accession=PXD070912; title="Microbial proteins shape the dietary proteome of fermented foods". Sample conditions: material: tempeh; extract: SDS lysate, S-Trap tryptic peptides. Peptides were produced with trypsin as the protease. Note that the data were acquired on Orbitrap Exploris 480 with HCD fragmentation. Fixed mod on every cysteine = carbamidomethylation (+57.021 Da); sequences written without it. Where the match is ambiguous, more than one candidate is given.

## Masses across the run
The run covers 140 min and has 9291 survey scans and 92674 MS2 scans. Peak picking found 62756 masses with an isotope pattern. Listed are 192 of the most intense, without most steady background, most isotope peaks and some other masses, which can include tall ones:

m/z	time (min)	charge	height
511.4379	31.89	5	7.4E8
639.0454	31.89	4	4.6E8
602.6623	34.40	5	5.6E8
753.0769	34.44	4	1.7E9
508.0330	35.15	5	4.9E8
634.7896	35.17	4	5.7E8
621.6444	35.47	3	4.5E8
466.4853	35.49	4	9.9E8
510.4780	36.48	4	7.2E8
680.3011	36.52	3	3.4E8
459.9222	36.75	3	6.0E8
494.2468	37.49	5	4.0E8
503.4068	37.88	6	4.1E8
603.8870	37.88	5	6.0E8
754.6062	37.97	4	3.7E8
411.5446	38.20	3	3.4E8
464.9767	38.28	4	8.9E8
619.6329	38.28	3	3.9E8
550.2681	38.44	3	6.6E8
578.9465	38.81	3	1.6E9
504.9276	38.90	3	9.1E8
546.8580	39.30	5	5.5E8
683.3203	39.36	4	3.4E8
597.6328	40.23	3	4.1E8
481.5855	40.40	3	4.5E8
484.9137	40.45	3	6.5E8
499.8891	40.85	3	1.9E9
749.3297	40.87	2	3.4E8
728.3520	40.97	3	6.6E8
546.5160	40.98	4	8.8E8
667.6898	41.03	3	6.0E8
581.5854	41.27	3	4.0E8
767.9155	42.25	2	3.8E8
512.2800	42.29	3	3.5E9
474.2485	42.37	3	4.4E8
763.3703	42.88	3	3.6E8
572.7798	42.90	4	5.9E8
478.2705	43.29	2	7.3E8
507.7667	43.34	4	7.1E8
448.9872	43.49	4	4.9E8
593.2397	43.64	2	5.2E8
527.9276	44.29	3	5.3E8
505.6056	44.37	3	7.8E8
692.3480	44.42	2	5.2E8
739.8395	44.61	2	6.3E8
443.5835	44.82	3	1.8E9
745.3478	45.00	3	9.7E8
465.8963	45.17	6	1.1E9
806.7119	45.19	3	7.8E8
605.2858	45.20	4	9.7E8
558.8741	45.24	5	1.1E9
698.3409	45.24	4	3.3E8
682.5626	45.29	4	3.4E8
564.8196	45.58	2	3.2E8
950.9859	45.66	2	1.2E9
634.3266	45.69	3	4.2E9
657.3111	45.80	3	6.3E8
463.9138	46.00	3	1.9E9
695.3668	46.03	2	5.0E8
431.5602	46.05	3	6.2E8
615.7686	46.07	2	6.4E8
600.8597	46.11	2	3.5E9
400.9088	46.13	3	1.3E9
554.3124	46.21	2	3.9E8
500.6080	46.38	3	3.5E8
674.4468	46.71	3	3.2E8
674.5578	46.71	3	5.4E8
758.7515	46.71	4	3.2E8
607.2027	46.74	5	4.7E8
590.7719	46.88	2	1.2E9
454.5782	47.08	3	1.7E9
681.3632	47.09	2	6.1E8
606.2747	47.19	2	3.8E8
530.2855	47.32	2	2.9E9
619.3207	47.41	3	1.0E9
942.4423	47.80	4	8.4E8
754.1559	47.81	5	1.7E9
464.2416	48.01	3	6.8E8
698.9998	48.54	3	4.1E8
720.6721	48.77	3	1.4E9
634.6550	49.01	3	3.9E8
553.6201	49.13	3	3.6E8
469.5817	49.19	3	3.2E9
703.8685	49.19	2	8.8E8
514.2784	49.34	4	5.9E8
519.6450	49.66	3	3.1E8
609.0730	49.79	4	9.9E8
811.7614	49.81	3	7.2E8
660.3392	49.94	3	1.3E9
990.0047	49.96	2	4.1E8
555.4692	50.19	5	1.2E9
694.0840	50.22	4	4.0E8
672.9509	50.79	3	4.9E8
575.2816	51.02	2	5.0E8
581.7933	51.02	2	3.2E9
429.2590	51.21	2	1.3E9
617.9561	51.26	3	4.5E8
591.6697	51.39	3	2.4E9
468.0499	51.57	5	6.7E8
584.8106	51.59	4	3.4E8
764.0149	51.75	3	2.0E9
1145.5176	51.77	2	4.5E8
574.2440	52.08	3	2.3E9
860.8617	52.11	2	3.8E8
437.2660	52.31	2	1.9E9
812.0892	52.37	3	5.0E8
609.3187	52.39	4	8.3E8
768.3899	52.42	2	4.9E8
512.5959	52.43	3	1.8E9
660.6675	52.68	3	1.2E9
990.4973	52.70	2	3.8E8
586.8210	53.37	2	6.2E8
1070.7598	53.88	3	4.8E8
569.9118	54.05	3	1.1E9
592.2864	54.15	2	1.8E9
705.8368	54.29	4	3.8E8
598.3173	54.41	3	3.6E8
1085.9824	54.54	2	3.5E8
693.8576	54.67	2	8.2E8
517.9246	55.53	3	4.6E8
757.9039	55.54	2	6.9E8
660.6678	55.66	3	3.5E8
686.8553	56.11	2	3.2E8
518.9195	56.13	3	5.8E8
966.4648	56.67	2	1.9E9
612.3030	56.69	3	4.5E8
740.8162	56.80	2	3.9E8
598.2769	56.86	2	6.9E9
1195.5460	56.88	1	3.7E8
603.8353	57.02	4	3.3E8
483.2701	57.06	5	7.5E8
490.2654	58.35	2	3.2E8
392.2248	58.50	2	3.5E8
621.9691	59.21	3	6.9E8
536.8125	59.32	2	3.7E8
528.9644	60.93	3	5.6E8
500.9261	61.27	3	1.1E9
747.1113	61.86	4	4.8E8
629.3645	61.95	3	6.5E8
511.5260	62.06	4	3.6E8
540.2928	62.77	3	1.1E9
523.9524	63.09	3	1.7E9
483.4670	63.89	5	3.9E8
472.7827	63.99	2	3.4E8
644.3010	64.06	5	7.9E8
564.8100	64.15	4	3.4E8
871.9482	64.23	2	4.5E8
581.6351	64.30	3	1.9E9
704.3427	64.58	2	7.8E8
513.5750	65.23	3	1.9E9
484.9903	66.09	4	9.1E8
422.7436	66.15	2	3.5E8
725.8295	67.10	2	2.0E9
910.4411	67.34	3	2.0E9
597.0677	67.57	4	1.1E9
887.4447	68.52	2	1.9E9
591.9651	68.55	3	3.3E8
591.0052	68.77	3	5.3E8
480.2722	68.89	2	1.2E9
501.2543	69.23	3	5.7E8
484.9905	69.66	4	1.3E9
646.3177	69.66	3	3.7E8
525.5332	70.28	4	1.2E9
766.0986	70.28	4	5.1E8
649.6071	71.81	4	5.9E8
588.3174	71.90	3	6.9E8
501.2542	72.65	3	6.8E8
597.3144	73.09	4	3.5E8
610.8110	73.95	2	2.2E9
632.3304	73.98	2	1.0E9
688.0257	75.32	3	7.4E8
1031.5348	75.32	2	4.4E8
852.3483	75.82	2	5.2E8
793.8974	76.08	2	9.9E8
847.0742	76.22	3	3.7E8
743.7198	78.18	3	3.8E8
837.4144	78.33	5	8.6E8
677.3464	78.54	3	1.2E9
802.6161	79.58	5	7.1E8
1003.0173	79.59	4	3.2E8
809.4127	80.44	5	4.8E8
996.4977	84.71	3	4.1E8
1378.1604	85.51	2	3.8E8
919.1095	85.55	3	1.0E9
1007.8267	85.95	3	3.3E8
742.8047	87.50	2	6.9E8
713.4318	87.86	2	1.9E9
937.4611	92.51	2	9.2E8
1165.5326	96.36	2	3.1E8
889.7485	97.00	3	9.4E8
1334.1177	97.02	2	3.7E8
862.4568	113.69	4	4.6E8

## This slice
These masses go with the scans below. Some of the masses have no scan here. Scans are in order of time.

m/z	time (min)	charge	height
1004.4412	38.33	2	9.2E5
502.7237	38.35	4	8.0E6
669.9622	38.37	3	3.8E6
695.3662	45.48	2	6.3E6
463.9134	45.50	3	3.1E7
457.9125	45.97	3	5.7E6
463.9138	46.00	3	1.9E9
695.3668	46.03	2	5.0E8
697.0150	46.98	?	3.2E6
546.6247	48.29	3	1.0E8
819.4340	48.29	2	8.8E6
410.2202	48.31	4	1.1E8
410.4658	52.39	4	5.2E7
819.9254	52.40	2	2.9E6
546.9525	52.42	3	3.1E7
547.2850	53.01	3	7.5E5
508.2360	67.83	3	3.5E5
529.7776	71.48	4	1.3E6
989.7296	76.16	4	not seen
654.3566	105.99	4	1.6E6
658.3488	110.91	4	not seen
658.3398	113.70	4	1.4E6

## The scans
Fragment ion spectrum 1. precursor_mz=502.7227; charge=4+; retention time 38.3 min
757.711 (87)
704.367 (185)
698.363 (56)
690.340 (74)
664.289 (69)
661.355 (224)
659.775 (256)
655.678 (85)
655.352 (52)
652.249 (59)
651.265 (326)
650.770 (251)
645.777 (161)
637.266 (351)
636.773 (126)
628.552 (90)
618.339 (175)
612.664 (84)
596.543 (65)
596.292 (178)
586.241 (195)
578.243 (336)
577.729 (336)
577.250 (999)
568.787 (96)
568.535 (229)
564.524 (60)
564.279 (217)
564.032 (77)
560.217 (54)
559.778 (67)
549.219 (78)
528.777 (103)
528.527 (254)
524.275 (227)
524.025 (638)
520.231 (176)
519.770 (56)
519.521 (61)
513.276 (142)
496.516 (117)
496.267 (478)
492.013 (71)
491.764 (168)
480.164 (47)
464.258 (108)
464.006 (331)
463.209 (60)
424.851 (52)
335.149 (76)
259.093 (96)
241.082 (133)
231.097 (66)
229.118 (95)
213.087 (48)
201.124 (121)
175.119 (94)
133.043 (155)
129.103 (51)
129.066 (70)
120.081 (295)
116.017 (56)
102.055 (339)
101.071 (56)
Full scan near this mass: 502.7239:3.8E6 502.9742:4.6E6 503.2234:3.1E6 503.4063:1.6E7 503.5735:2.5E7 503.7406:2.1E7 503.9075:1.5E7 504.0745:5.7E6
Proposed peptide: QCAHVCRSDGFIGGQCR [0.90]
Marked peaks:
757.711 (87) "n/a"
704.367 (185) "n/a"
698.363 (56) "n/a"
690.340 (74) "y6"
664.289 (69) "n/a"
661.355 (224) "n/a"
659.775 (256) "b11^2"
655.678 (85) "n/a"
655.352 (52) "n/a"
652.249 (59) "n/a"
651.265 (326) "b11-NH3^2"
650.770 (251) "b11-H2O^2"
645.777 (161) "n/a"
637.266 (351) "n/a"
636.773 (126) "n/a"
628.552 (90) "n/a"
618.339 (175) "n/a"
612.664 (84) "n/a"
596.543 (65) "n/a"
596.292 (178) "n/a"
586.241 (195) "b10^2"
578.243 (336) "n/a"
577.729 (336) "b10-NH3^2"
577.250 (999) "y5"
568.787 (96) "n/a"
568.535 (229) "n/a"
564.524 (60) "n/a"
564.279 (217) "n/a"
564.032 (77) "n/a"
560.217 (54) "n/a"
559.778 (67) "n/a"
549.219 (78) "b9-NH3^2"
528.777 (103) "n/a"
528.527 (254) "n/a"
524.275 (227) "n/a"
524.025 (638) "n/a"
520.231 (176) "y4"
519.770 (56) "n/a"
519.521 (61) "n/a"
513.276 (142) "n/a"
496.516 (117) "n/a"
496.267 (478) "n/a"
492.013 (71) "n/a"
491.764 (168) "n/a"
480.164 (47) "b4-NH3"
464.258 (108) "n/a"
464.006 (331) "n/a"
463.209 (60) "y3"
424.851 (52) "n/a"
335.149 (76) "y2"
259.093 (96) "n/a"
241.082 (133) "n/a"
231.097 (66) "n/a"
229.118 (95) "n/a"
213.087 (48) "n/a"
201.124 (121) "n/a"
175.119 (94) "y1"
133.043 (155) "immonium C(cam)"
129.103 (51) "n/a"
129.066 (70) "n/a"
120.081 (295) "immonium F"
116.017 (56) "n/a"
102.055 (339) "n/a"
101.071 (56) "a1"

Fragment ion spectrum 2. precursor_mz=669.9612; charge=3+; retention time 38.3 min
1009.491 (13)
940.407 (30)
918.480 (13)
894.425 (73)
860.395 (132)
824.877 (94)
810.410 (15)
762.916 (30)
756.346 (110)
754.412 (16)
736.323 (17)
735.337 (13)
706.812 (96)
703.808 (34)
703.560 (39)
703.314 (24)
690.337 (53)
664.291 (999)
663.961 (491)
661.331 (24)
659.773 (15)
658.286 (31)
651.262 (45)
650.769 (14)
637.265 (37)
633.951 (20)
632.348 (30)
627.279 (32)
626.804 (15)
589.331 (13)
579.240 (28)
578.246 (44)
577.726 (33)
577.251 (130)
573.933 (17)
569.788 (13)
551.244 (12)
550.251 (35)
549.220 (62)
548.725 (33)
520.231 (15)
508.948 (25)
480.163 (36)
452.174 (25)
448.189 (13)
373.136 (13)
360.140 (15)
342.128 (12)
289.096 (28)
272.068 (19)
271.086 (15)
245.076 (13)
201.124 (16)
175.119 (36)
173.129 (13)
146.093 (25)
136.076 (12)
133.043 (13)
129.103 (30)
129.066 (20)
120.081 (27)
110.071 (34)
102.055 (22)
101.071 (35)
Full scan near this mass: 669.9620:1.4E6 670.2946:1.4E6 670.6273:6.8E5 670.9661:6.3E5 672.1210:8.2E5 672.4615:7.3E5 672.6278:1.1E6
The same neutral mass as scan 1, in a different charge state and at about the same time. Recurring here: that scan's b11^2, y1, y4, y5 and y6.
Proposed peptide: QCAHVCRSDGFIGGQCR [0.99]
Marked peaks:
1009.491 (13) "n/a"
940.407 (30) "y16^2"
918.480 (13) "n/a"
894.425 (73) "y8"
860.395 (132) "y15^2"
824.877 (94) "y14^2"
810.410 (15) "n/a"
762.916 (30) "n/a"
756.346 (110) "y13^2"
754.412 (16) "n/a"
736.323 (17) "n/a"
735.337 (13) "n/a"
706.812 (96) "y12^2"
703.808 (34) "n/a"
703.560 (39) "n/a"
703.314 (24) "n/a"
690.337 (53) "y6"
664.291 (999) "precursor-NH3^3"
663.961 (491) "precursor-H2O^3"
661.331 (24) "n/a"
659.773 (15) "b11^2"
658.286 (31) "n/a"
651.262 (45) "b11-NH3^2"
650.769 (14) "b11-H2O^2"
637.265 (37) "n/a"
633.951 (20) "n/a"
632.348 (30) "n/a"
627.279 (32) "y16^3"
626.804 (15) "n/a"
589.331 (13) "n/a"
579.240 (28) "b5-NH3"
578.246 (44) "b5-H2O"
577.726 (33) "b10-NH3^2"
577.251 (130) "y5"
573.933 (17) "y15^3"
569.788 (13) "n/a"
551.244 (12) "n/a"
550.251 (35) "y14^3"
549.220 (62) "b9-NH3^2"
548.725 (33) "b9-H2O^2"
520.231 (15) "y4"
508.948 (25) "n/a"
480.163 (36) "b4-NH3"
452.174 (25) "n/a"
448.189 (13) "b7-NH3^2"
373.136 (13) "n/a"
360.140 (15) "n/a"
342.128 (12) "n/a"
289.096 (28) "b2"
272.068 (19) "b2-NH3"
271.086 (15) "b2-H2O"
245.076 (13) "n/a"
201.124 (16) "n/a"
175.119 (36) "y1"
173.129 (13) "n/a"
146.093 (25) "n/a"
136.076 (12) "n/a"
133.043 (13) "immonium C(cam)"
129.103 (30) "n/a"
129.066 (20) "n/a"
120.081 (27) "immonium F"
110.071 (34) "immonium H"
102.055 (22) "n/a"
101.071 (35) "a1"

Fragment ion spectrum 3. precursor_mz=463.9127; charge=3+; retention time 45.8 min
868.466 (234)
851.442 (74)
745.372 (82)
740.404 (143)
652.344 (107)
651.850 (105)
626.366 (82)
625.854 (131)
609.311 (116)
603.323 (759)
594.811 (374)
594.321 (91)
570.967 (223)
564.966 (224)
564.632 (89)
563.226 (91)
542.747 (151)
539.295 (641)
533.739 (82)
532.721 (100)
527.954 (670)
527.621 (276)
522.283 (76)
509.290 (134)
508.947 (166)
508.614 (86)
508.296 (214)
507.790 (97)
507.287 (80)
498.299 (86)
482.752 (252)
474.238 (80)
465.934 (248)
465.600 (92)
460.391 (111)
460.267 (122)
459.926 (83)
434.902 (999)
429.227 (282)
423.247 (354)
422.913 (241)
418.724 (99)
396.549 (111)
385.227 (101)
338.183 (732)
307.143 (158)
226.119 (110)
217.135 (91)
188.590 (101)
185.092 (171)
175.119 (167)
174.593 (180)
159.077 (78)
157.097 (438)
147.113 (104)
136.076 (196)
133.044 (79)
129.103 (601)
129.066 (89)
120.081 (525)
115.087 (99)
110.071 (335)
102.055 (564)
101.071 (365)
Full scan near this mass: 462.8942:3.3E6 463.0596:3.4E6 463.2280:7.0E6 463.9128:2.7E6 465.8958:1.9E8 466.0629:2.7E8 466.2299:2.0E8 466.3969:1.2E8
Proposed peptide: SPQLQNLRDYR [0.99]
Marked peaks:
868.466 (234) "n/a"
851.442 (74) "n/a"
745.372 (82) "n/a"
740.404 (143) "n/a"
652.344 (107) "n/a"
651.850 (105) "y10^2"
626.366 (82) "n/a"
625.854 (131) "n/a"
609.311 (116) "y4"
603.323 (759) "y9^2"
594.811 (374) "y9-NH3^2"
594.321 (91) "y9-H2O^2"
570.967 (223) "n/a"
564.966 (224) "n/a"
564.632 (89) "n/a"
563.226 (91) "n/a"
542.747 (151) "n/a"
539.295 (641) "y8^2"
533.739 (82) "n/a"
532.721 (100) "n/a"
527.954 (670) "n/a"
527.621 (276) "n/a"
522.283 (76) "n/a"
509.290 (134) "n/a"
508.947 (166) "n/a"
508.614 (86) "n/a"
508.296 (214) "n/a"
507.790 (97) "n/a"
507.287 (80) "n/a"
498.299 (86) "n/a"
482.752 (252) "y7^2"
474.238 (80) "y7-NH3^2"
465.934 (248) "n/a"
465.600 (92) "n/a"
460.391 (111) "n/a"
460.267 (122) "n/a"
459.926 (83) "n/a"
434.902 (999) "y10^3"
429.227 (282) "n/a"
423.247 (354) "n/a"
422.913 (241) "n/a"
418.724 (99) "y6^2"
396.549 (111) "n/a"
385.227 (101) "n/a"
338.183 (732) "y2"
307.143 (158) "n/a"
226.119 (110) "n/a"
217.135 (91) "n/a"
188.590 (101) "n/a"
185.092 (171) "b2"
175.119 (167) "y1"
174.593 (180) "n/a"
159.077 (78) "n/a"
157.097 (438) "a2"
147.113 (104) "n/a"
136.076 (196) "immonium Y"
133.044 (79) "n/a"
129.103 (601) "n/a"
129.066 (89) "n/a"
120.081 (525) "n/a"
115.087 (99) "n/a"
110.071 (335) "n/a"
102.055 (564) "n/a"
101.071 (365) "immonium Q"

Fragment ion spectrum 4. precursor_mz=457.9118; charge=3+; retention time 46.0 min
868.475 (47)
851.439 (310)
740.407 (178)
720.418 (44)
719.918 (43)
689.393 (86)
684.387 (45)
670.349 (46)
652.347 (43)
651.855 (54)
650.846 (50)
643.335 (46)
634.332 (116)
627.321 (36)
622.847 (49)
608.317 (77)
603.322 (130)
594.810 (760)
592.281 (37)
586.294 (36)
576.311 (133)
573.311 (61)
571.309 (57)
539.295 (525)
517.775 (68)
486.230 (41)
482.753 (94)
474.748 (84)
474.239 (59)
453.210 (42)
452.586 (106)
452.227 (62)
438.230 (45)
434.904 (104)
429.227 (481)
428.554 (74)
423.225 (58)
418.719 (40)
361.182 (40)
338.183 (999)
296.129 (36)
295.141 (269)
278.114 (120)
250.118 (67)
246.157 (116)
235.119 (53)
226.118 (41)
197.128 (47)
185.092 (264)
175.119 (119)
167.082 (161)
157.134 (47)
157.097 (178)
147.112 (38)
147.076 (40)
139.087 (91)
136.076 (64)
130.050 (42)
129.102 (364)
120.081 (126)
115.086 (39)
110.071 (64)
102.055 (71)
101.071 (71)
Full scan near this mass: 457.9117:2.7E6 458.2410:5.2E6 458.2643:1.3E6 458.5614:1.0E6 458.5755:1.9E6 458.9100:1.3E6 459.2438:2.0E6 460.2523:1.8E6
Compared with scan 3, this peptide measures about 18.00 Da lighter. Recurring here: scan 3's y1, y2, y6^2, y7^2, y8^2, y9^2, y10^2 and y10^3.
Proposed peptide: S(-18.01)PQLQNLRDYR [0.90]
Marked peaks:
868.475 (47) "n/a"
851.439 (310) "n/a"
740.407 (178) "n/a"
720.418 (44) "n/a"
719.918 (43) "n/a"
689.393 (86) "n/a"
684.387 (45) "n/a"
670.349 (46) "n/a"
652.347 (43) "n/a"
651.855 (54) "y10^2"
650.846 (50) "n/a"
643.335 (46) "y10-NH3^2"
634.332 (116) "n/a"
627.321 (36) "n/a"
622.847 (49) "n/a"
608.317 (77) "n/a"
603.322 (130) "y9^2"
594.810 (760) "y9-NH3^2"
592.281 (37) "y4-NH3"
586.294 (36) "n/a"
576.311 (133) "n/a"
573.311 (61) "n/a"
571.309 (57) "n/a"
539.295 (525) "y8^2"
517.775 (68) "b9^2"
486.230 (41) "n/a"
482.753 (94) "y7^2"
474.748 (84) "n/a"
474.239 (59) "y7-NH3^2"
453.210 (42) "y3"
452.586 (106) "n/a"
452.227 (62) "n/a"
438.230 (45) "n/a"
434.904 (104) "y10^3"
429.227 (481) "n/a"
428.554 (74) "n/a"
423.225 (58) "n/a"
418.719 (40) "y6^2"
361.182 (40) "n/a"
338.183 (999) "y2"
296.129 (36) "n/a"
295.141 (269) "b3"
278.114 (120) "b3-NH3"
250.118 (67) "n/a"
246.157 (116) "n/a"
235.119 (53) "n/a"
226.118 (41) "int. PQ"
197.128 (47) "n/a"
185.092 (264) "n/a"
175.119 (119) "y1"
167.082 (161) "b2"
157.134 (47) "n/a"
157.097 (178) "n/a"
147.112 (38) "n/a"
147.076 (40) "n/a"
139.087 (91) "a2"
136.076 (64) "immonium Y"
130.050 (42) "n/a"
129.102 (364) "n/a"
120.081 (126) "n/a"
115.086 (39) "n/a"
110.071 (64) "n/a"
102.055 (71) "n/a"
101.071 (71) "immonium Q"

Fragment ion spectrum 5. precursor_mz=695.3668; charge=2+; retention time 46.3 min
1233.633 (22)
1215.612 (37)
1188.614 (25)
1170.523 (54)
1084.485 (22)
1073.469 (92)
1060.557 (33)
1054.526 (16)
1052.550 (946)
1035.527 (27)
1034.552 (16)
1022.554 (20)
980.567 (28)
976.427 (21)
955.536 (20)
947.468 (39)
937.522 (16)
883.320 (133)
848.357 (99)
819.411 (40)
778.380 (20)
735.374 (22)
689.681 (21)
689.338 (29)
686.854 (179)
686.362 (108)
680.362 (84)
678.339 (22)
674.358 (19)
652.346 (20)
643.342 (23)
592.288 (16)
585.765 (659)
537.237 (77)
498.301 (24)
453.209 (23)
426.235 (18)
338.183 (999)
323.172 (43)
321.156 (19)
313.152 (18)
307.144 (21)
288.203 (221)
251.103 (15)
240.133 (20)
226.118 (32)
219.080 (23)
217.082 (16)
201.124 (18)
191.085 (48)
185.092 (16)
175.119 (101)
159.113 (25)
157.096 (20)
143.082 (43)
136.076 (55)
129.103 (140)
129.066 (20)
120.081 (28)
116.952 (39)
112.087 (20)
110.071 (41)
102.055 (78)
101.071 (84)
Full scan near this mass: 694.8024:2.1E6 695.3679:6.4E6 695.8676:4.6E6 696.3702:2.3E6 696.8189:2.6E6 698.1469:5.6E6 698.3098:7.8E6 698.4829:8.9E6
The same neutral mass as scan 3, in a different charge state. Recurring here: scan 3's b2, y1 and y2.
Proposed peptide: SPQLQNLRDYR [0.99]
Marked peaks:
1233.633 (22) "n/a"
1215.612 (37) "b10"
1188.614 (25) "y9-NH3"
1170.523 (54) "n/a"
1084.485 (22) "n/a"
1073.469 (92) "n/a"
1060.557 (33) "y8-NH3"
1054.526 (16) "n/a"
1052.550 (946) "b9"
1035.527 (27) "b9-NH3"
1034.552 (16) "n/a"
1022.554 (20) "n/a"
980.567 (28) "n/a"
976.427 (21) "n/a"
955.536 (20) "n/a"
947.468 (39) "y7-NH3"
937.522 (16) "b8"
883.320 (133) "n/a"
848.357 (99) "n/a"
819.411 (40) "y6-NH3"
778.380 (20) "n/a"
735.374 (22) "n/a"
689.681 (21) "n/a"
689.338 (29) "n/a"
686.854 (179) "precursor-NH3^2"
686.362 (108) "precursor-H2O^2"
680.362 (84) "n/a"
678.339 (22) "n/a"
674.358 (19) "n/a"
652.346 (20) "n/a"
643.342 (23) "y10-NH3^2"
592.288 (16) "y4-NH3"
585.765 (659) "n/a"
537.237 (77) "n/a"
498.301 (24) "n/a"
453.209 (23) "y3"
426.235 (18) "b4"
338.183 (999) "y2"
323.172 (43) "n/a"
321.156 (19) "y2-NH3"
313.152 (18) "b3"
307.144 (21) "n/a"
288.203 (221) "n/a"
251.103 (15) "n/a"
240.133 (20) "n/a"
226.118 (32) "int. PQ"
219.080 (23) "n/a"
217.082 (16) "n/a"
201.124 (18) "n/a"
191.085 (48) "n/a"
185.092 (16) "b2"
175.119 (101) "y1"
159.113 (25) "n/a"
157.096 (20) "a2"
143.082 (43) "n/a"
136.076 (55) "immonium Y"
129.103 (140) "n/a"
129.066 (20) "n/a"
120.081 (28) "n/a"
116.952 (39) "n/a"
112.087 (20) "immonium R-NH3"
110.071 (41) "n/a"
102.055 (78) "n/a"
101.071 (84) "immonium Q"

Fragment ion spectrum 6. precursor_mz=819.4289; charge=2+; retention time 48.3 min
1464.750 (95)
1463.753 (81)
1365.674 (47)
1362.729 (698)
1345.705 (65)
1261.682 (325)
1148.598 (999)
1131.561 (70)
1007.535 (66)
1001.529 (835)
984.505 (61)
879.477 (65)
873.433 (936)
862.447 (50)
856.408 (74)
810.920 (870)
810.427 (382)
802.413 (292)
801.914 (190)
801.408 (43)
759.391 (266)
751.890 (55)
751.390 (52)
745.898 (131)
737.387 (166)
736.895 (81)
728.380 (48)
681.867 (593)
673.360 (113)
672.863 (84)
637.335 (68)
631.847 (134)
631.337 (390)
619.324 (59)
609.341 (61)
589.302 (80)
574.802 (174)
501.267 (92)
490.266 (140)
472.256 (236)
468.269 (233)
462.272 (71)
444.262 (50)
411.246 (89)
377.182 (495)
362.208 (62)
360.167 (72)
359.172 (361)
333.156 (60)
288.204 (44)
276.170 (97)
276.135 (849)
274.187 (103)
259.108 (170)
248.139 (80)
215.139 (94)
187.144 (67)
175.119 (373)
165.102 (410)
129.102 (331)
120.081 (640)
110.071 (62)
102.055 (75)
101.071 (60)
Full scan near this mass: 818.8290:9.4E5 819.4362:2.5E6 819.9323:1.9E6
Proposed peptide: FQTLFKNQYGHVR [0.99]
Marked peaks:
1464.750 (95) "b12 M+1"
1463.753 (81) "b12"
1365.674 (47) "n/a"
1362.729 (698) "y11"
1345.705 (65) "y11-NH3"
1261.682 (325) "y10"
1148.598 (999) "y9"
1131.561 (70) "y9-NH3"
1007.535 (66) "b8"
1001.529 (835) "y8"
984.505 (61) "y8-NH3"
879.477 (65) "b7"
873.433 (936) "y7"
862.447 (50) "b7-NH3"
856.408 (74) "y7-NH3"
810.920 (870) "precursor-NH3^2"
810.427 (382) "precursor-H2O^2"
802.413 (292) "n/a"
801.914 (190) "n/a"
801.408 (43) "n/a"
759.391 (266) "y6"
751.890 (55) "n/a"
751.390 (52) "n/a"
745.898 (131) "y12^2"
737.387 (166) "y12-NH3^2"
736.895 (81) "y12-H2O^2"
728.380 (48) "n/a"
681.867 (593) "y11^2"
673.360 (113) "y11-NH3^2"
672.863 (84) "y11-H2O^2"
637.335 (68) "b5"
631.847 (134) "n/a"
631.337 (390) "y5"
619.324 (59) "b5-H2O"
609.341 (61) "a5"
589.302 (80) "n/a"
574.802 (174) "y9^2"
501.267 (92) "y8^2"
490.266 (140) "b4"
472.256 (236) "b4-H2O"
468.269 (233) "y4"
462.272 (71) "a4"
444.262 (50) "n/a"
411.246 (89) "y3"
377.182 (495) "b3"
362.208 (62) "int. TLF"
360.167 (72) "n/a"
359.172 (361) "b3-H2O"
333.156 (60) "n/a"
288.204 (44) "n/a"
276.170 (97) "int. FK"
276.135 (849) "b2"
274.187 (103) "y2"
259.108 (170) "b2-NH3"
248.139 (80) "a2"
215.139 (94) "int. TL"
187.144 (67) "int. TL-CO"
175.119 (373) "y1"
165.102 (410) "n/a"
129.102 (331) "n/a"
120.081 (640) "immonium F"
110.071 (62) "immonium H"
102.055 (75) "n/a"
101.071 (60) "immonium Q"

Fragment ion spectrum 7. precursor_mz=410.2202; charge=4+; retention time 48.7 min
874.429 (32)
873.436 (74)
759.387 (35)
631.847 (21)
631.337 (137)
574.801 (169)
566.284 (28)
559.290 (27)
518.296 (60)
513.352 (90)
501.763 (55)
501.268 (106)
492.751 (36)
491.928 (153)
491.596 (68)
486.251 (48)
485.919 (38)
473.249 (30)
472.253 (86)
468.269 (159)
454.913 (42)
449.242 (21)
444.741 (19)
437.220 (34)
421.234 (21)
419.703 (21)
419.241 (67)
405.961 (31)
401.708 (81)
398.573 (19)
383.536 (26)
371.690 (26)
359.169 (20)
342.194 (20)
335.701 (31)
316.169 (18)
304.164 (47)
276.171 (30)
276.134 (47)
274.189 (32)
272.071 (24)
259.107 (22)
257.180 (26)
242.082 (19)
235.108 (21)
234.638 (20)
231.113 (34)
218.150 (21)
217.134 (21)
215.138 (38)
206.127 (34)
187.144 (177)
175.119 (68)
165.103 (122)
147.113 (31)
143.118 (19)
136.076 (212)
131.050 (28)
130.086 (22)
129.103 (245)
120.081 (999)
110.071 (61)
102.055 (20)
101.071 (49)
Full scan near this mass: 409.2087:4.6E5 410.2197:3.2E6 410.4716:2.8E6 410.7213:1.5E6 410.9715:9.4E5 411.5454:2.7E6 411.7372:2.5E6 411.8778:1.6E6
Same neutral mass as scan 6, at another charge and at about the same time. The peaks in common include scan 6's y1, y2, y4, y5, y6, y7, y8^2 and y9^2.
Proposed peptide: FQTLFKNQYGHVR [0.99]
Marked peaks:
874.429 (32) "n/a"
873.436 (74) "y7"
759.387 (35) "y6"
631.847 (21) "n/a"
631.337 (137) "y5"
574.801 (169) "y9^2"
566.284 (28) "y9-NH3^2"
559.290 (27) "n/a"
518.296 (60) "n/a"
513.352 (90) "n/a"
501.763 (55) "n/a"
501.268 (106) "y8^2"
492.751 (36) "y8-NH3^2"
491.928 (153) "n/a"
491.596 (68) "n/a"
486.251 (48) "n/a"
485.919 (38) "n/a"
473.249 (30) "n/a"
472.253 (86) "b4-H2O"
468.269 (159) "y4"
454.913 (42) "y11^3"
449.242 (21) "n/a"
444.741 (19) "n/a"
437.220 (34) "y7^2"
421.234 (21) "y10^3"
419.703 (21) "n/a"
419.241 (67) "n/a"
405.961 (31) "precursor-NH3^4"
401.708 (81) "n/a"
398.573 (19) "n/a"
383.536 (26) "y9^3"
371.690 (26) "y6-NH3^2"
359.169 (20) "b3-H2O"
342.194 (20) "n/a"
335.701 (31) "n/a"
316.169 (18) "y5^2"
304.164 (47) "n/a"
276.171 (30) "int. FK"
276.134 (47) "b2"
274.189 (32) "y2"
272.071 (24) "n/a"
259.107 (22) "b2-NH3"
257.180 (26) "n/a"
242.082 (19) "n/a"
235.108 (21) "n/a"
234.638 (20) "y4^2"
231.113 (34) "n/a"
218.150 (21) "n/a"
217.134 (21) "n/a"
215.138 (38) "int. TL"
206.127 (34) "y3^2"
187.144 (177) "int. TL-CO"
175.119 (68) "y1"
165.103 (122) "n/a"
147.113 (31) "n/a"
143.118 (19) "n/a"
136.076 (212) "immonium Y"
131.050 (28) "n/a"
130.086 (22) "n/a"
129.103 (245) "n/a"
120.081 (999) "immonium F"
110.071 (61) "immonium H"
102.055 (20) "n/a"
101.071 (49) "immonium Q"

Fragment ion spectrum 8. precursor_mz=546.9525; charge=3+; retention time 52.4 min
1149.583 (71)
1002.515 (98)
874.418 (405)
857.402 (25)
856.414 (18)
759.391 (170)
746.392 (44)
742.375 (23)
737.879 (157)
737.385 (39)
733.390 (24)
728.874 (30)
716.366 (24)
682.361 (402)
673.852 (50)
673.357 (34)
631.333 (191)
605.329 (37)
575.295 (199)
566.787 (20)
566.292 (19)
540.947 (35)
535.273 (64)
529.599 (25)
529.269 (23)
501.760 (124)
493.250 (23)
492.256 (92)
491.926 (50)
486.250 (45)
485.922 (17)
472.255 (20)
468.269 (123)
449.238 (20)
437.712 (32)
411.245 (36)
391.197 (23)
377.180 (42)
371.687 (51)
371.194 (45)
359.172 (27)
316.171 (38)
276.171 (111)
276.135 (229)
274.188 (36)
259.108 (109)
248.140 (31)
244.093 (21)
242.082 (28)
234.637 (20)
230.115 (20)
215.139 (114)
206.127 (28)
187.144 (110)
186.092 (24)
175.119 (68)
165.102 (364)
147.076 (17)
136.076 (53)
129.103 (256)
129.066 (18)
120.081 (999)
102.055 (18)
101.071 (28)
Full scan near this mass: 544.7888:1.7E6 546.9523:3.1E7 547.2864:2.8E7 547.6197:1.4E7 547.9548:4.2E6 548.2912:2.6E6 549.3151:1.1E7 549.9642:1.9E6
Against scan 7, this peptide measures about 0.98 Da heavier. Recurring here: scan 7's y1, y2, y3^2, y4, y4^2, y5, y5^2 and y6. Moved by the same mass, divided by the ion's charge: that scan's y7 to 874.418, y7^2 to 437.712, y8^2 to 501.760, y9^2 to 575.295.
Proposed peptide: FQTLFKN(+0.98)QYGHVR [0.98]
Marked peaks:
1149.583 (71) "y9"
1002.515 (98) "y8"
874.418 (405) "y7"
857.402 (25) "n/a"
856.414 (18) "n/a"
759.391 (170) "y6"
746.392 (44) "y12^2"
742.375 (23) "n/a"
737.879 (157) "y12-NH3^2"
737.385 (39) "y12-H2O^2"
733.390 (24) "n/a"
728.874 (30) "n/a"
716.366 (24) "n/a"
682.361 (402) "y11^2"
673.852 (50) "y11-NH3^2"
673.357 (34) "y11-H2O^2"
631.333 (191) "y5"
605.329 (37) "n/a"
575.295 (199) "y9^2"
566.787 (20) "y9-NH3^2"
566.292 (19) "n/a"
540.947 (35) "precursor-H2O^3"
535.273 (64) "n/a"
529.599 (25) "n/a"
529.269 (23) "n/a"
501.760 (124) "y8^2"
493.250 (23) "y8-NH3^2"
492.256 (92) "n/a"
491.926 (50) "n/a"
486.250 (45) "n/a"
485.922 (17) "n/a"
472.255 (20) "b4-H2O"
468.269 (123) "y4"
449.238 (20) "n/a"
437.712 (32) "y7^2"
411.245 (36) "y3"
391.197 (23) "int. FKN(+0.98)"
377.180 (42) "b3"
371.687 (51) "y6-NH3^2"
371.194 (45) "n/a"
359.172 (27) "b3-H2O"
316.171 (38) "y5^2"
276.171 (111) "int. FK"
276.135 (229) "b2"
274.188 (36) "y2"
259.108 (109) "b2-NH3"
248.140 (31) "a2"
244.093 (21) "int. N(+0.98)Q"
242.082 (28) "n/a"
234.637 (20) "y4^2"
230.115 (20) "int. QT"
215.139 (114) "int. TL"
206.127 (28) "y3^2"
187.144 (110) "int. TL-CO"
186.092 (24) "n/a"
175.119 (68) "y1"
165.102 (364) "n/a"
147.076 (17) "n/a"
136.076 (53) "immonium Y"
129.103 (256) "n/a"
129.066 (18) "n/a"
120.081 (999) "immonium F"
102.055 (18) "n/a"
101.071 (28) "immonium Q"

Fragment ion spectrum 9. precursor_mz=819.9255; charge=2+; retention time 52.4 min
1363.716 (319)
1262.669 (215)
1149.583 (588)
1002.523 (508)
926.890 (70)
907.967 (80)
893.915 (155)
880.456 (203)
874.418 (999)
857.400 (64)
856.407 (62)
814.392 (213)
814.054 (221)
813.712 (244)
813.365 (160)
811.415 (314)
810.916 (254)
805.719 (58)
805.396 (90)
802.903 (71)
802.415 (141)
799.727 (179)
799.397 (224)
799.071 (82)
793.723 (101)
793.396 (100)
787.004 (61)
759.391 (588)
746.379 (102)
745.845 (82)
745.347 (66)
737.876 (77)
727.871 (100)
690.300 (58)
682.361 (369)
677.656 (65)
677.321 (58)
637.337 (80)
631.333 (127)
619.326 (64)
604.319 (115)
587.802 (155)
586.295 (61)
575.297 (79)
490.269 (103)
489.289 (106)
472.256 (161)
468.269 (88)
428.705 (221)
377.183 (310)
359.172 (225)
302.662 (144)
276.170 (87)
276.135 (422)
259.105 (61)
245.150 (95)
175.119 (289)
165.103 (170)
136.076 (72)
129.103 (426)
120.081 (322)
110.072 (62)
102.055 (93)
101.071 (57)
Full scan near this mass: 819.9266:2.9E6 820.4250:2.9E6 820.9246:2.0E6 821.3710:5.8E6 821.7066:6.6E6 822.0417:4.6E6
The same neutral mass as scan 8, in a different charge state and at about the same time. The peaks in common include scan 8's y4, y5, y6, y7, y8, y9, y9^2 and y11^2.
Proposed peptide: FQTLFKN(+0.98)QYGHVR [0.99]
Marked peaks:
1363.716 (319) "y11"
1262.669 (215) "y10"
1149.583 (588) "y9"
1002.523 (508) "y8"
926.890 (70) "n/a"
907.967 (80) "n/a"
893.915 (155) "n/a"
880.456 (203) "b7"
874.418 (999) "y7"
857.400 (64) "y7-NH3"
856.407 (62) "n/a"
814.392 (213) "n/a"
814.054 (221) "n/a"
813.712 (244) "n/a"
813.365 (160) "n/a"
811.415 (314) "precursor-NH3^2"
810.916 (254) "precursor-H2O^2"
805.719 (58) "n/a"
805.396 (90) "n/a"
802.903 (71) "n/a"
802.415 (141) "n/a"
799.727 (179) "n/a"
799.397 (224) "n/a"
799.071 (82) "n/a"
793.723 (101) "n/a"
793.396 (100) "n/a"
787.004 (61) "n/a"
759.391 (588) "y6"
746.379 (102) "n/a"
745.845 (82) "n/a"
745.347 (66) "n/a"
737.876 (77) "y12-NH3^2"
727.871 (100) "n/a"
690.300 (58) "n/a"
682.361 (369) "y11^2"
677.656 (65) "n/a"
677.321 (58) "n/a"
637.337 (80) "b5"
631.333 (127) "y5"
619.326 (64) "b5-H2O"
604.319 (115) "n/a"
587.802 (155) "n/a"
586.295 (61) "b9^2"
575.297 (79) "y9^2"
490.269 (103) "b4"
489.289 (106) "n/a"
472.256 (161) "b4-H2O"
468.269 (88) "y4"
428.705 (221) "n/a"
377.183 (310) "b3"
359.172 (225) "b3-H2O"
302.662 (144) "n/a"
276.170 (87) "int. FK"
276.135 (422) "b2"
259.105 (61) "n/a"
245.150 (95) "n/a"
175.119 (289) "y1"
165.103 (170) "n/a"
136.076 (72) "immonium Y"
129.103 (426) "n/a"
120.081 (322) "immonium F"
110.072 (62) "immonium H"
102.055 (93) "n/a"
101.071 (57) "immonium Q"

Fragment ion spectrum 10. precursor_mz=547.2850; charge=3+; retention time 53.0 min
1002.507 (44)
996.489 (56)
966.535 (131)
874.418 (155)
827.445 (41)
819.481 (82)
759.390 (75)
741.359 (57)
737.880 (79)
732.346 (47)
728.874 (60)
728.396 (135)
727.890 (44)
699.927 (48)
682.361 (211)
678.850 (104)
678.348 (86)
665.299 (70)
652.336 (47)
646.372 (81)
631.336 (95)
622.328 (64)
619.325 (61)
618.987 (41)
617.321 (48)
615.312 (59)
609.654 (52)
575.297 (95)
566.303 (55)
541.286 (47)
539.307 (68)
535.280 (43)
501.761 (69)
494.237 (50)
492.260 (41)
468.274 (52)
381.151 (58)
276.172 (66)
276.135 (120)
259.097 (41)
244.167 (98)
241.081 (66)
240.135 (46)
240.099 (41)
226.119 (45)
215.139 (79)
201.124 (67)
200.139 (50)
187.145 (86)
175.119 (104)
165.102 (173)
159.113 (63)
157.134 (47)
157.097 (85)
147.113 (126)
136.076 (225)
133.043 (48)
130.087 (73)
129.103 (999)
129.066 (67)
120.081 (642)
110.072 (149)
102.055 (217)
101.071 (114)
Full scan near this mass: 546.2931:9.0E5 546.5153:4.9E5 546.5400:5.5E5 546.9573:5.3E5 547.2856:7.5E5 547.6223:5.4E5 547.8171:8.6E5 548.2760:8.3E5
Proposed peptide: FQTLFKN(+0.98)QYGHVR picked at isotope +1 [0.90]
Marked peaks:
1002.507 (44) "y8"
996.489 (56) "n/a"
966.535 (131) "n/a"
874.418 (155) "y7"
827.445 (41) "n/a"
819.481 (82) "n/a"
759.390 (75) "y6"
741.359 (57) "n/a"
737.880 (79) "y12-NH3^2"
732.346 (47) "n/a"
728.874 (60) "n/a"
728.396 (135) "n/a"
727.890 (44) "n/a"
699.927 (48) "n/a"
682.361 (211) "y11^2"
678.850 (104) "n/a"
678.348 (86) "n/a"
665.299 (70) "n/a"
652.336 (47) "n/a"
646.372 (81) "n/a"
631.336 (95) "y5"
622.328 (64) "n/a"
619.325 (61) "b5-H2O"
618.987 (41) "n/a"
617.321 (48) "n/a"
615.312 (59) "n/a"
609.654 (52) "n/a"
575.297 (95) "y9^2"
566.303 (55) "n/a"
541.286 (47) "n/a"
539.307 (68) "n/a"
535.280 (43) "n/a"
501.761 (69) "y8^2"
494.237 (50) "n/a"
492.260 (41) "n/a"
468.274 (52) "y4"
381.151 (58) "n/a"
276.172 (66) "n/a"
276.135 (120) "b2"
259.097 (41) "n/a"
244.167 (98) "n/a"
241.081 (66) "n/a"
240.135 (46) "n/a"
240.099 (41) "n/a"
226.119 (45) "n/a"
215.139 (79) "n/a"
201.124 (67) "n/a"
200.139 (50) "n/a"
187.145 (86) "n/a"
175.119 (104) "y1"
165.102 (173) "n/a"
159.113 (63) "n/a"
157.134 (47) "n/a"
157.097 (85) "n/a"
147.113 (126) "n/a"
136.076 (225) "immonium Y"
133.043 (48) "n/a"
130.087 (73) "n/a"
129.103 (999) "n/a"
129.066 (67) "n/a"
120.081 (642) "immonium F"
110.072 (149) "immonium H"
102.055 (217) "n/a"
101.071 (114) "immonium Q"

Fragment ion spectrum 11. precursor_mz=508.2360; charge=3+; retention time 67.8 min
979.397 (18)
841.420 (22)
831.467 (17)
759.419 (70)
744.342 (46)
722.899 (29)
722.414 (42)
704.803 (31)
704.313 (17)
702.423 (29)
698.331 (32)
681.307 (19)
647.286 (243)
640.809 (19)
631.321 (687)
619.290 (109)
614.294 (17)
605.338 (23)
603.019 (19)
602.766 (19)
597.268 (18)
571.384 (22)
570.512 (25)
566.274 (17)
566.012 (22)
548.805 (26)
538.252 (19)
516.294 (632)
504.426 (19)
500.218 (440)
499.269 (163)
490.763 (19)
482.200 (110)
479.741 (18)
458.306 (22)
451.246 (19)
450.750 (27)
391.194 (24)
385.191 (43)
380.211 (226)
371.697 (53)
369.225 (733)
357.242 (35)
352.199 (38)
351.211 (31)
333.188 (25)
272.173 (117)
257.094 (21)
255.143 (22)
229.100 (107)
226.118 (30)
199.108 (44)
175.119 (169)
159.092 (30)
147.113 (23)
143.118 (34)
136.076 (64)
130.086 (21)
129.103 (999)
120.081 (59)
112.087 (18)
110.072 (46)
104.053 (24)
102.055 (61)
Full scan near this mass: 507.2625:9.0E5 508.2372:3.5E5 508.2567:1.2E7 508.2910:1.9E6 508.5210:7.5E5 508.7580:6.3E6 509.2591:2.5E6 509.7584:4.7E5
Proposed peptide: no reliable match

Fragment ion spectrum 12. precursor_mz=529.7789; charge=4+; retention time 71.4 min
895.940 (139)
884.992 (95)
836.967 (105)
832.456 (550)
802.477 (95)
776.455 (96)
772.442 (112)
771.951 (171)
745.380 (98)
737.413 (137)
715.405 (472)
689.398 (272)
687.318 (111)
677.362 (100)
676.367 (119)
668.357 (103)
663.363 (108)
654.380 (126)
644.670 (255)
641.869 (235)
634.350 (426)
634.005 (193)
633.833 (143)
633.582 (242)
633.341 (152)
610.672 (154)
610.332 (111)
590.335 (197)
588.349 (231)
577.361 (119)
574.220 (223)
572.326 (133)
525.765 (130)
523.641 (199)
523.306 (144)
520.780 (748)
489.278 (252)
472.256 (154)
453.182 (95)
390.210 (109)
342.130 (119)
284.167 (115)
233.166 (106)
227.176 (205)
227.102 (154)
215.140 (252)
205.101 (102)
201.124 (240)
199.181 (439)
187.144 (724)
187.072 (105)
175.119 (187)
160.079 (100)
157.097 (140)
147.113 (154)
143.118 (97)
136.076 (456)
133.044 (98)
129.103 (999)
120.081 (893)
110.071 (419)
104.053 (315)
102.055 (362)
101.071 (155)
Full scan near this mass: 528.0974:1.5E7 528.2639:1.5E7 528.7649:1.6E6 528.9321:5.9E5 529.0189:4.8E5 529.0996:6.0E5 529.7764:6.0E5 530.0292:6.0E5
Proposed peptide: MTDPEIFEQRYPVILHK [0.90]
Marked peaks:
895.940 (139) "n/a"
884.992 (95) "y14^2"
836.967 (105) "n/a"
832.456 (550) "n/a"
802.477 (95) "n/a"
776.455 (96) "n/a"
772.442 (112) "n/a"
771.951 (171) "y12^2"
745.380 (98) "n/a"
737.413 (137) "n/a"
715.405 (472) "y11^2"
689.398 (272) "n/a"
687.318 (111) "n/a"
677.362 (100) "n/a"
676.367 (119) "n/a"
668.357 (103) "n/a"
663.363 (108) "n/a"
654.380 (126) "n/a"
644.670 (255) "n/a"
641.869 (235) "y10^2"
634.350 (426) "n/a"
634.005 (193) "n/a"
633.833 (143) "n/a"
633.582 (242) "n/a"
633.341 (152) "n/a"
610.672 (154) "n/a"
610.332 (111) "n/a"
590.335 (197) "y14^3"
588.349 (231) "n/a"
577.361 (119) "n/a"
574.220 (223) "b5"
572.326 (133) "n/a"
525.765 (130) "n/a"
523.641 (199) "n/a"
523.306 (144) "n/a"
520.780 (748) "n/a"
489.278 (252) "n/a"
472.256 (154) "n/a"
453.182 (95) "n/a"
390.210 (109) "n/a"
342.130 (119) "int. DPE"
284.167 (115) "y2"
233.166 (106) "n/a"
227.176 (205) "n/a"
227.102 (154) "n/a"
215.140 (252) "n/a"
205.101 (102) "a2"
201.124 (240) "n/a"
199.181 (439) "n/a"
187.144 (724) "n/a"
187.072 (105) "n/a"
175.119 (187) "n/a"
160.079 (100) "n/a"
157.097 (140) "n/a"
147.113 (154) "y1"
143.118 (97) "n/a"
136.076 (456) "immonium Y"
133.044 (98) "n/a"
129.103 (999) "y1-H2O"
120.081 (893) "immonium F"
110.071 (419) "immonium H"
104.053 (315) "immonium M"
102.055 (362) "immonium E"
101.071 (155) "immonium Q"

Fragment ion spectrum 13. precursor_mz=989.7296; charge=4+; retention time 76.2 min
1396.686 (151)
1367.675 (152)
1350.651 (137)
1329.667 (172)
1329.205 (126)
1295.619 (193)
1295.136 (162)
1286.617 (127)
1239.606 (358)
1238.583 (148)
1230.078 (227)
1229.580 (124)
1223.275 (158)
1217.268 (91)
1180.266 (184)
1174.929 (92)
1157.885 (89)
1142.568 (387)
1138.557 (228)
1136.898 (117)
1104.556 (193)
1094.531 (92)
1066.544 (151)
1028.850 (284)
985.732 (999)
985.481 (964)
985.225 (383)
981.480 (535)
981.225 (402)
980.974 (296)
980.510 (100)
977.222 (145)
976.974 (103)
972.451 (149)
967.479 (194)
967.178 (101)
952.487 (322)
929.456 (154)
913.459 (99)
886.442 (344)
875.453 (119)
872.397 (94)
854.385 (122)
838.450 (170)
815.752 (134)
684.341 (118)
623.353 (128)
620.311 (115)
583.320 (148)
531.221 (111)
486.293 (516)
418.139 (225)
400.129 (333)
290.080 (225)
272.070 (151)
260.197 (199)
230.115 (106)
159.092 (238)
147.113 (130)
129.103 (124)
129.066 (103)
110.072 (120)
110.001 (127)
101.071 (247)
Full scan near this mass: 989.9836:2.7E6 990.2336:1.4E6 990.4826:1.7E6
Proposed peptide: ECQLNNLNALEPDHRVESEGGLIQTWNSQHPELK [0.99]
Marked peaks:
1396.686 (151) "n/a"
1367.675 (152) "y11"
1350.651 (137) "y11-NH3"
1329.667 (172) "n/a"
1329.205 (126) "n/a"
1295.619 (193) "n/a"
1295.136 (162) "b23^2"
1286.617 (127) "b23-NH3^2"
1239.606 (358) "y10"
1238.583 (148) "b22^2"
1230.078 (227) "b22-NH3^2"
1229.580 (124) "b22-H2O^2"
1223.275 (158) "n/a"
1217.268 (91) "n/a"
1180.266 (184) "y31^3"
1174.929 (92) "n/a"
1157.885 (89) "n/a"
1142.568 (387) "y30^3"
1138.557 (228) "y9"
1136.898 (117) "n/a"
1104.556 (193) "y29^3"
1094.531 (92) "n/a"
1066.544 (151) "y28^3"
1028.850 (284) "y27^3"
985.732 (999) "precursor-NH3^4 M+1"
985.481 (964) "precursor-NH3^4"
985.225 (383) "precursor-H2O^4"
981.480 (535) "n/a"
981.225 (402) "n/a"
980.974 (296) "n/a"
980.510 (100) "n/a"
977.222 (145) "n/a"
976.974 (103) "n/a"
972.451 (149) "n/a"
967.479 (194) "n/a"
967.178 (101) "n/a"
952.487 (322) "y8"
929.456 (154) "y24^3"
913.459 (99) "n/a"
886.442 (344) "y23^3"
875.453 (119) "n/a"
872.397 (94) "b7"
854.385 (122) "b7-H2O"
838.450 (170) "y7"
815.752 (134) "y21^3"
684.341 (118) "y11^2"
623.353 (128) "y5"
620.311 (115) "y10^2"
583.320 (148) "n/a"
531.221 (111) "b4"
486.293 (516) "y4"
418.139 (225) "b3"
400.129 (333) "b3-H2O"
290.080 (225) "b2"
272.070 (151) "b2-H2O"
260.197 (199) "y2"
230.115 (106) "int. QT"
159.092 (238) "immonium W"
147.113 (130) "y1"
129.103 (124) "y1-H2O"
129.066 (103) "n/a"
110.072 (120) "immonium H"
110.001 (127) "n/a"
101.071 (247) "immonium Q"

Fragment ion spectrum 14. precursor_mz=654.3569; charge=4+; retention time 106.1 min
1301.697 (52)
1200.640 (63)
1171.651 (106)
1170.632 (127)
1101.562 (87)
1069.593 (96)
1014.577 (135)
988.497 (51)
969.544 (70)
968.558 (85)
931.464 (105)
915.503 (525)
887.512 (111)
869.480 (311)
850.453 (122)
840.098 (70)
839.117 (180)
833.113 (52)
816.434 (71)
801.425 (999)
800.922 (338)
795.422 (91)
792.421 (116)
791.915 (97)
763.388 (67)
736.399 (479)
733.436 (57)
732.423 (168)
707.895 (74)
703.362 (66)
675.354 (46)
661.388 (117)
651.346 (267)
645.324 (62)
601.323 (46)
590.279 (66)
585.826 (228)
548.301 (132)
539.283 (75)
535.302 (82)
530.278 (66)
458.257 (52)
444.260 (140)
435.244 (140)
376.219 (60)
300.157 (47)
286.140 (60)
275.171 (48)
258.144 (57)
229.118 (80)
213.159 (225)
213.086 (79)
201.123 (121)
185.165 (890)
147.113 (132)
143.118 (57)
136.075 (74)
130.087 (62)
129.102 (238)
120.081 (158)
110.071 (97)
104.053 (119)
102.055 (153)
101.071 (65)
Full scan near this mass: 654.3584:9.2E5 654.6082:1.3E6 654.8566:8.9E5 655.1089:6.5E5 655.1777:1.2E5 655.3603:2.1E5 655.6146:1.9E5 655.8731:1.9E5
Proposed peptide: VINDRFGIVEGLMTTVHAITATQK [0.99]
Marked peaks:
1301.697 (52) "y12"
1200.640 (63) "b11"
1171.651 (106) "n/a"
1170.632 (127) "y11"
1101.562 (87) "n/a"
1069.593 (96) "y10"
1014.577 (135) "b9"
988.497 (51) "n/a"
969.544 (70) "n/a"
968.558 (85) "y9"
931.464 (105) "n/a"
915.503 (525) "b8"
887.512 (111) "a8"
869.480 (311) "y8"
850.453 (122) "y16^2"
840.098 (70) "n/a"
839.117 (180) "y23^3"
833.113 (52) "n/a"
816.434 (71) "n/a"
801.425 (999) "y22^3"
800.922 (338) "y15^2"
795.422 (91) "n/a"
792.421 (116) "y15-NH3^2"
791.915 (97) "y15-H2O^2"
763.388 (67) "n/a"
736.399 (479) "y14^2"
733.436 (57) "n/a"
732.423 (168) "y7"
707.895 (74) "y13^2"
703.362 (66) "n/a"
675.354 (46) "n/a"
661.388 (117) "y6"
651.346 (267) "y12^2"
645.324 (62) "n/a"
601.323 (46) "n/a"
590.279 (66) "n/a"
585.826 (228) "y11^2"
548.301 (132) "y5"
539.283 (75) "n/a"
535.302 (82) "y10^2"
530.278 (66) "n/a"
458.257 (52) "b8^2"
444.260 (140) "n/a"
435.244 (140) "y8^2"
376.219 (60) "y3"
300.157 (47) "int. EGL"
286.140 (60) "int. VEG"
275.171 (48) "y2"
258.144 (57) "y2-NH3"
229.118 (80) "int. VE"
213.159 (225) "b2"
213.086 (79) "n/a"
201.123 (121) "int. TV"
185.165 (890) "a2"
147.113 (132) "y1"
143.118 (57) "n/a"
136.075 (74) "n/a"
130.087 (62) "y1-NH3"
129.102 (238) "y1-H2O"
120.081 (158) "immonium F"
110.071 (97) "immonium H"
104.053 (119) "immonium M"
102.055 (153) "immonium E"
101.071 (65) "immonium Q"

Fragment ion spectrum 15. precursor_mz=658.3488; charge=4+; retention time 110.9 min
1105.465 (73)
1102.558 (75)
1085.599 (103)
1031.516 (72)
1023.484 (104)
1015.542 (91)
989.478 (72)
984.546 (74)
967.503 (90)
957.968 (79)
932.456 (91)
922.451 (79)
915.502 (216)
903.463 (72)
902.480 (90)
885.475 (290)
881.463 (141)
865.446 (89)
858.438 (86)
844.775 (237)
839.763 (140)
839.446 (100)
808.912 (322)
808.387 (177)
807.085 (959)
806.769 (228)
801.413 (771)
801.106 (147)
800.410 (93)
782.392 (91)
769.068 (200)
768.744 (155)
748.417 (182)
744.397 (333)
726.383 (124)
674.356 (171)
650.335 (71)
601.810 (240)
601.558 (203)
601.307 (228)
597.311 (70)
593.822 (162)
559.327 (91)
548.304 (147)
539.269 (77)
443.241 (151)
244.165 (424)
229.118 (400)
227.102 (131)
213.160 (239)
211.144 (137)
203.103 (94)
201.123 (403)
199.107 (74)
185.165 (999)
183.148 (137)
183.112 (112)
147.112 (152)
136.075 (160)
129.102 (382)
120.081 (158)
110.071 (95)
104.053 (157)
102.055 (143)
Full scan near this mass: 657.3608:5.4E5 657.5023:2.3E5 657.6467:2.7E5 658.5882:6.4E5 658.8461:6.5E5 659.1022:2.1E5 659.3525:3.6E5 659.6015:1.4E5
Proposed peptide: none found

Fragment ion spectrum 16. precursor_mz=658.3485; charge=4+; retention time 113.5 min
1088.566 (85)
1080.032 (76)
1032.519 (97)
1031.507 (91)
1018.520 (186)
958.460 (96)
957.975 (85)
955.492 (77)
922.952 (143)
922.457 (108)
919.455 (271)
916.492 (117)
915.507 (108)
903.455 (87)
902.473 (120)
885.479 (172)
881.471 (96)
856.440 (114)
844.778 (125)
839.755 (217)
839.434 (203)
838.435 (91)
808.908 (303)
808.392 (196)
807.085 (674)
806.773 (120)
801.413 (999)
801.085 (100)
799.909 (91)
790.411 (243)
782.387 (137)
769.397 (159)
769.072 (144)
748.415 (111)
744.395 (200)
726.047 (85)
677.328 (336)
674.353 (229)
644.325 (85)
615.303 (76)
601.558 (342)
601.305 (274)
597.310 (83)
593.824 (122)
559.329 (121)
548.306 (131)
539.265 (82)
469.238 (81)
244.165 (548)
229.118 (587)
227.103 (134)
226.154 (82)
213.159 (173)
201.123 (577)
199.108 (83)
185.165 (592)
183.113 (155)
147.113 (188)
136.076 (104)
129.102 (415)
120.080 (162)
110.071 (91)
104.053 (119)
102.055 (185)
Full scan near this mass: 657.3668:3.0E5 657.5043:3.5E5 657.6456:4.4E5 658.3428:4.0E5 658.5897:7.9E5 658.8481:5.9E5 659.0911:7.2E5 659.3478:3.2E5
Proposed peptide: VINDRFGIVEGLMTTVH(+15.99)AITATQK [0.25]
Marked peaks:
1088.566 (85) "n/a"
1080.032 (76) "n/a"
1032.519 (97) "n/a"
1031.507 (91) "n/a"
1018.520 (186) "n/a"
958.460 (96) "n/a"
957.975 (85) "n/a"
955.492 (77) "n/a"
922.952 (143) "n/a"
922.457 (108) "n/a"
919.455 (271) "n/a"
916.492 (117) "n/a"
915.507 (108) "b8"
903.455 (87) "n/a"
902.473 (120) "n/a"
885.479 (172) "y8"
881.471 (96) "n/a"
856.440 (114) "n/a"
844.778 (125) "n/a"
839.755 (217) "n/a"
839.434 (203) "n/a"
838.435 (91) "n/a"
808.908 (303) "y15^2"
808.392 (196) "n/a"
807.085 (674) "n/a"
806.773 (120) "n/a"
801.413 (999) "n/a"
801.085 (100) "n/a"
799.909 (91) "y15-H2O^2"
790.411 (243) "n/a"
782.387 (137) "n/a"
769.397 (159) "n/a"
769.072 (144) "n/a"
748.415 (111) "n/a"
744.395 (200) "y14^2"
726.047 (85) "n/a"
677.328 (336) "n/a"
674.353 (229) "n/a"
644.325 (85) "n/a"
615.303 (76) "n/a"
601.558 (342) "n/a"
601.305 (274) "n/a"
597.310 (83) "n/a"
593.824 (122) "y11^2"
559.329 (121) "n/a"
548.306 (131) "y5"
539.265 (82) "n/a"
469.238 (81) "n/a"
244.165 (548) "n/a"
229.118 (587) "n/a"
227.103 (134) "n/a"
226.154 (82) "n/a"
213.159 (173) "b2"
201.123 (577) "n/a"
199.108 (83) "n/a"
185.165 (592) "a2"
183.113 (155) "n/a"
147.113 (188) "y1"
136.076 (104) "n/a"
129.102 (415) "y1-H2O"
120.080 (162) "immonium F"
110.071 (91) "immonium H"
104.053 (119) "immonium M"
102.055 (185) "immonium E"

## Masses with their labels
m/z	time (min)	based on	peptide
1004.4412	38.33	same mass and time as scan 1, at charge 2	QCAHVCRSDGFIGGQCR
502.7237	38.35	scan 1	QCAHVCRSDGFIGGQCR
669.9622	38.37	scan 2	QCAHVCRSDGFIGGQCR
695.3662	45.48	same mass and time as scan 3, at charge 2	SPQLQNLRDYR
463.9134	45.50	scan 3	SPQLQNLRDYR
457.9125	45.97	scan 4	S(-18.01)PQLQNLRDYR
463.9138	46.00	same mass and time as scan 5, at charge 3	SPQLQNLRDYR
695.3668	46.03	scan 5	SPQLQNLRDYR
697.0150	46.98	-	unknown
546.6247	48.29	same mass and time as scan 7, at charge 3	FQTLFKNQYGHVR
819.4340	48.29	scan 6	FQTLFKNQYGHVR
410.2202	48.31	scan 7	FQTLFKNQYGHVR
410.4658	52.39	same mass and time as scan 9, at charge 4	FQTLFKN(+0.98)QYGHVR
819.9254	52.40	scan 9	FQTLFKN(+0.98)QYGHVR
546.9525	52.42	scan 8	FQTLFKN(+0.98)QYGHVR
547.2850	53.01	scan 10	FQTLFKN(+0.98)QYGHVR picked at isotope +1
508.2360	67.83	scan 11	unknown
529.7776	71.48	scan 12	MTDPEIFEQRYPVILHK
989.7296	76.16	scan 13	ECQLNNLNALEPDHRVESEGGLIQTWNSQHPELK
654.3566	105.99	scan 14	VINDRFGIVEGLMTTVHAITATQK
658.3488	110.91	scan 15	unknown
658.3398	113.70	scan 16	VINDRFGIVEGLMTTVH(+15.99)AITATQK (only a guess)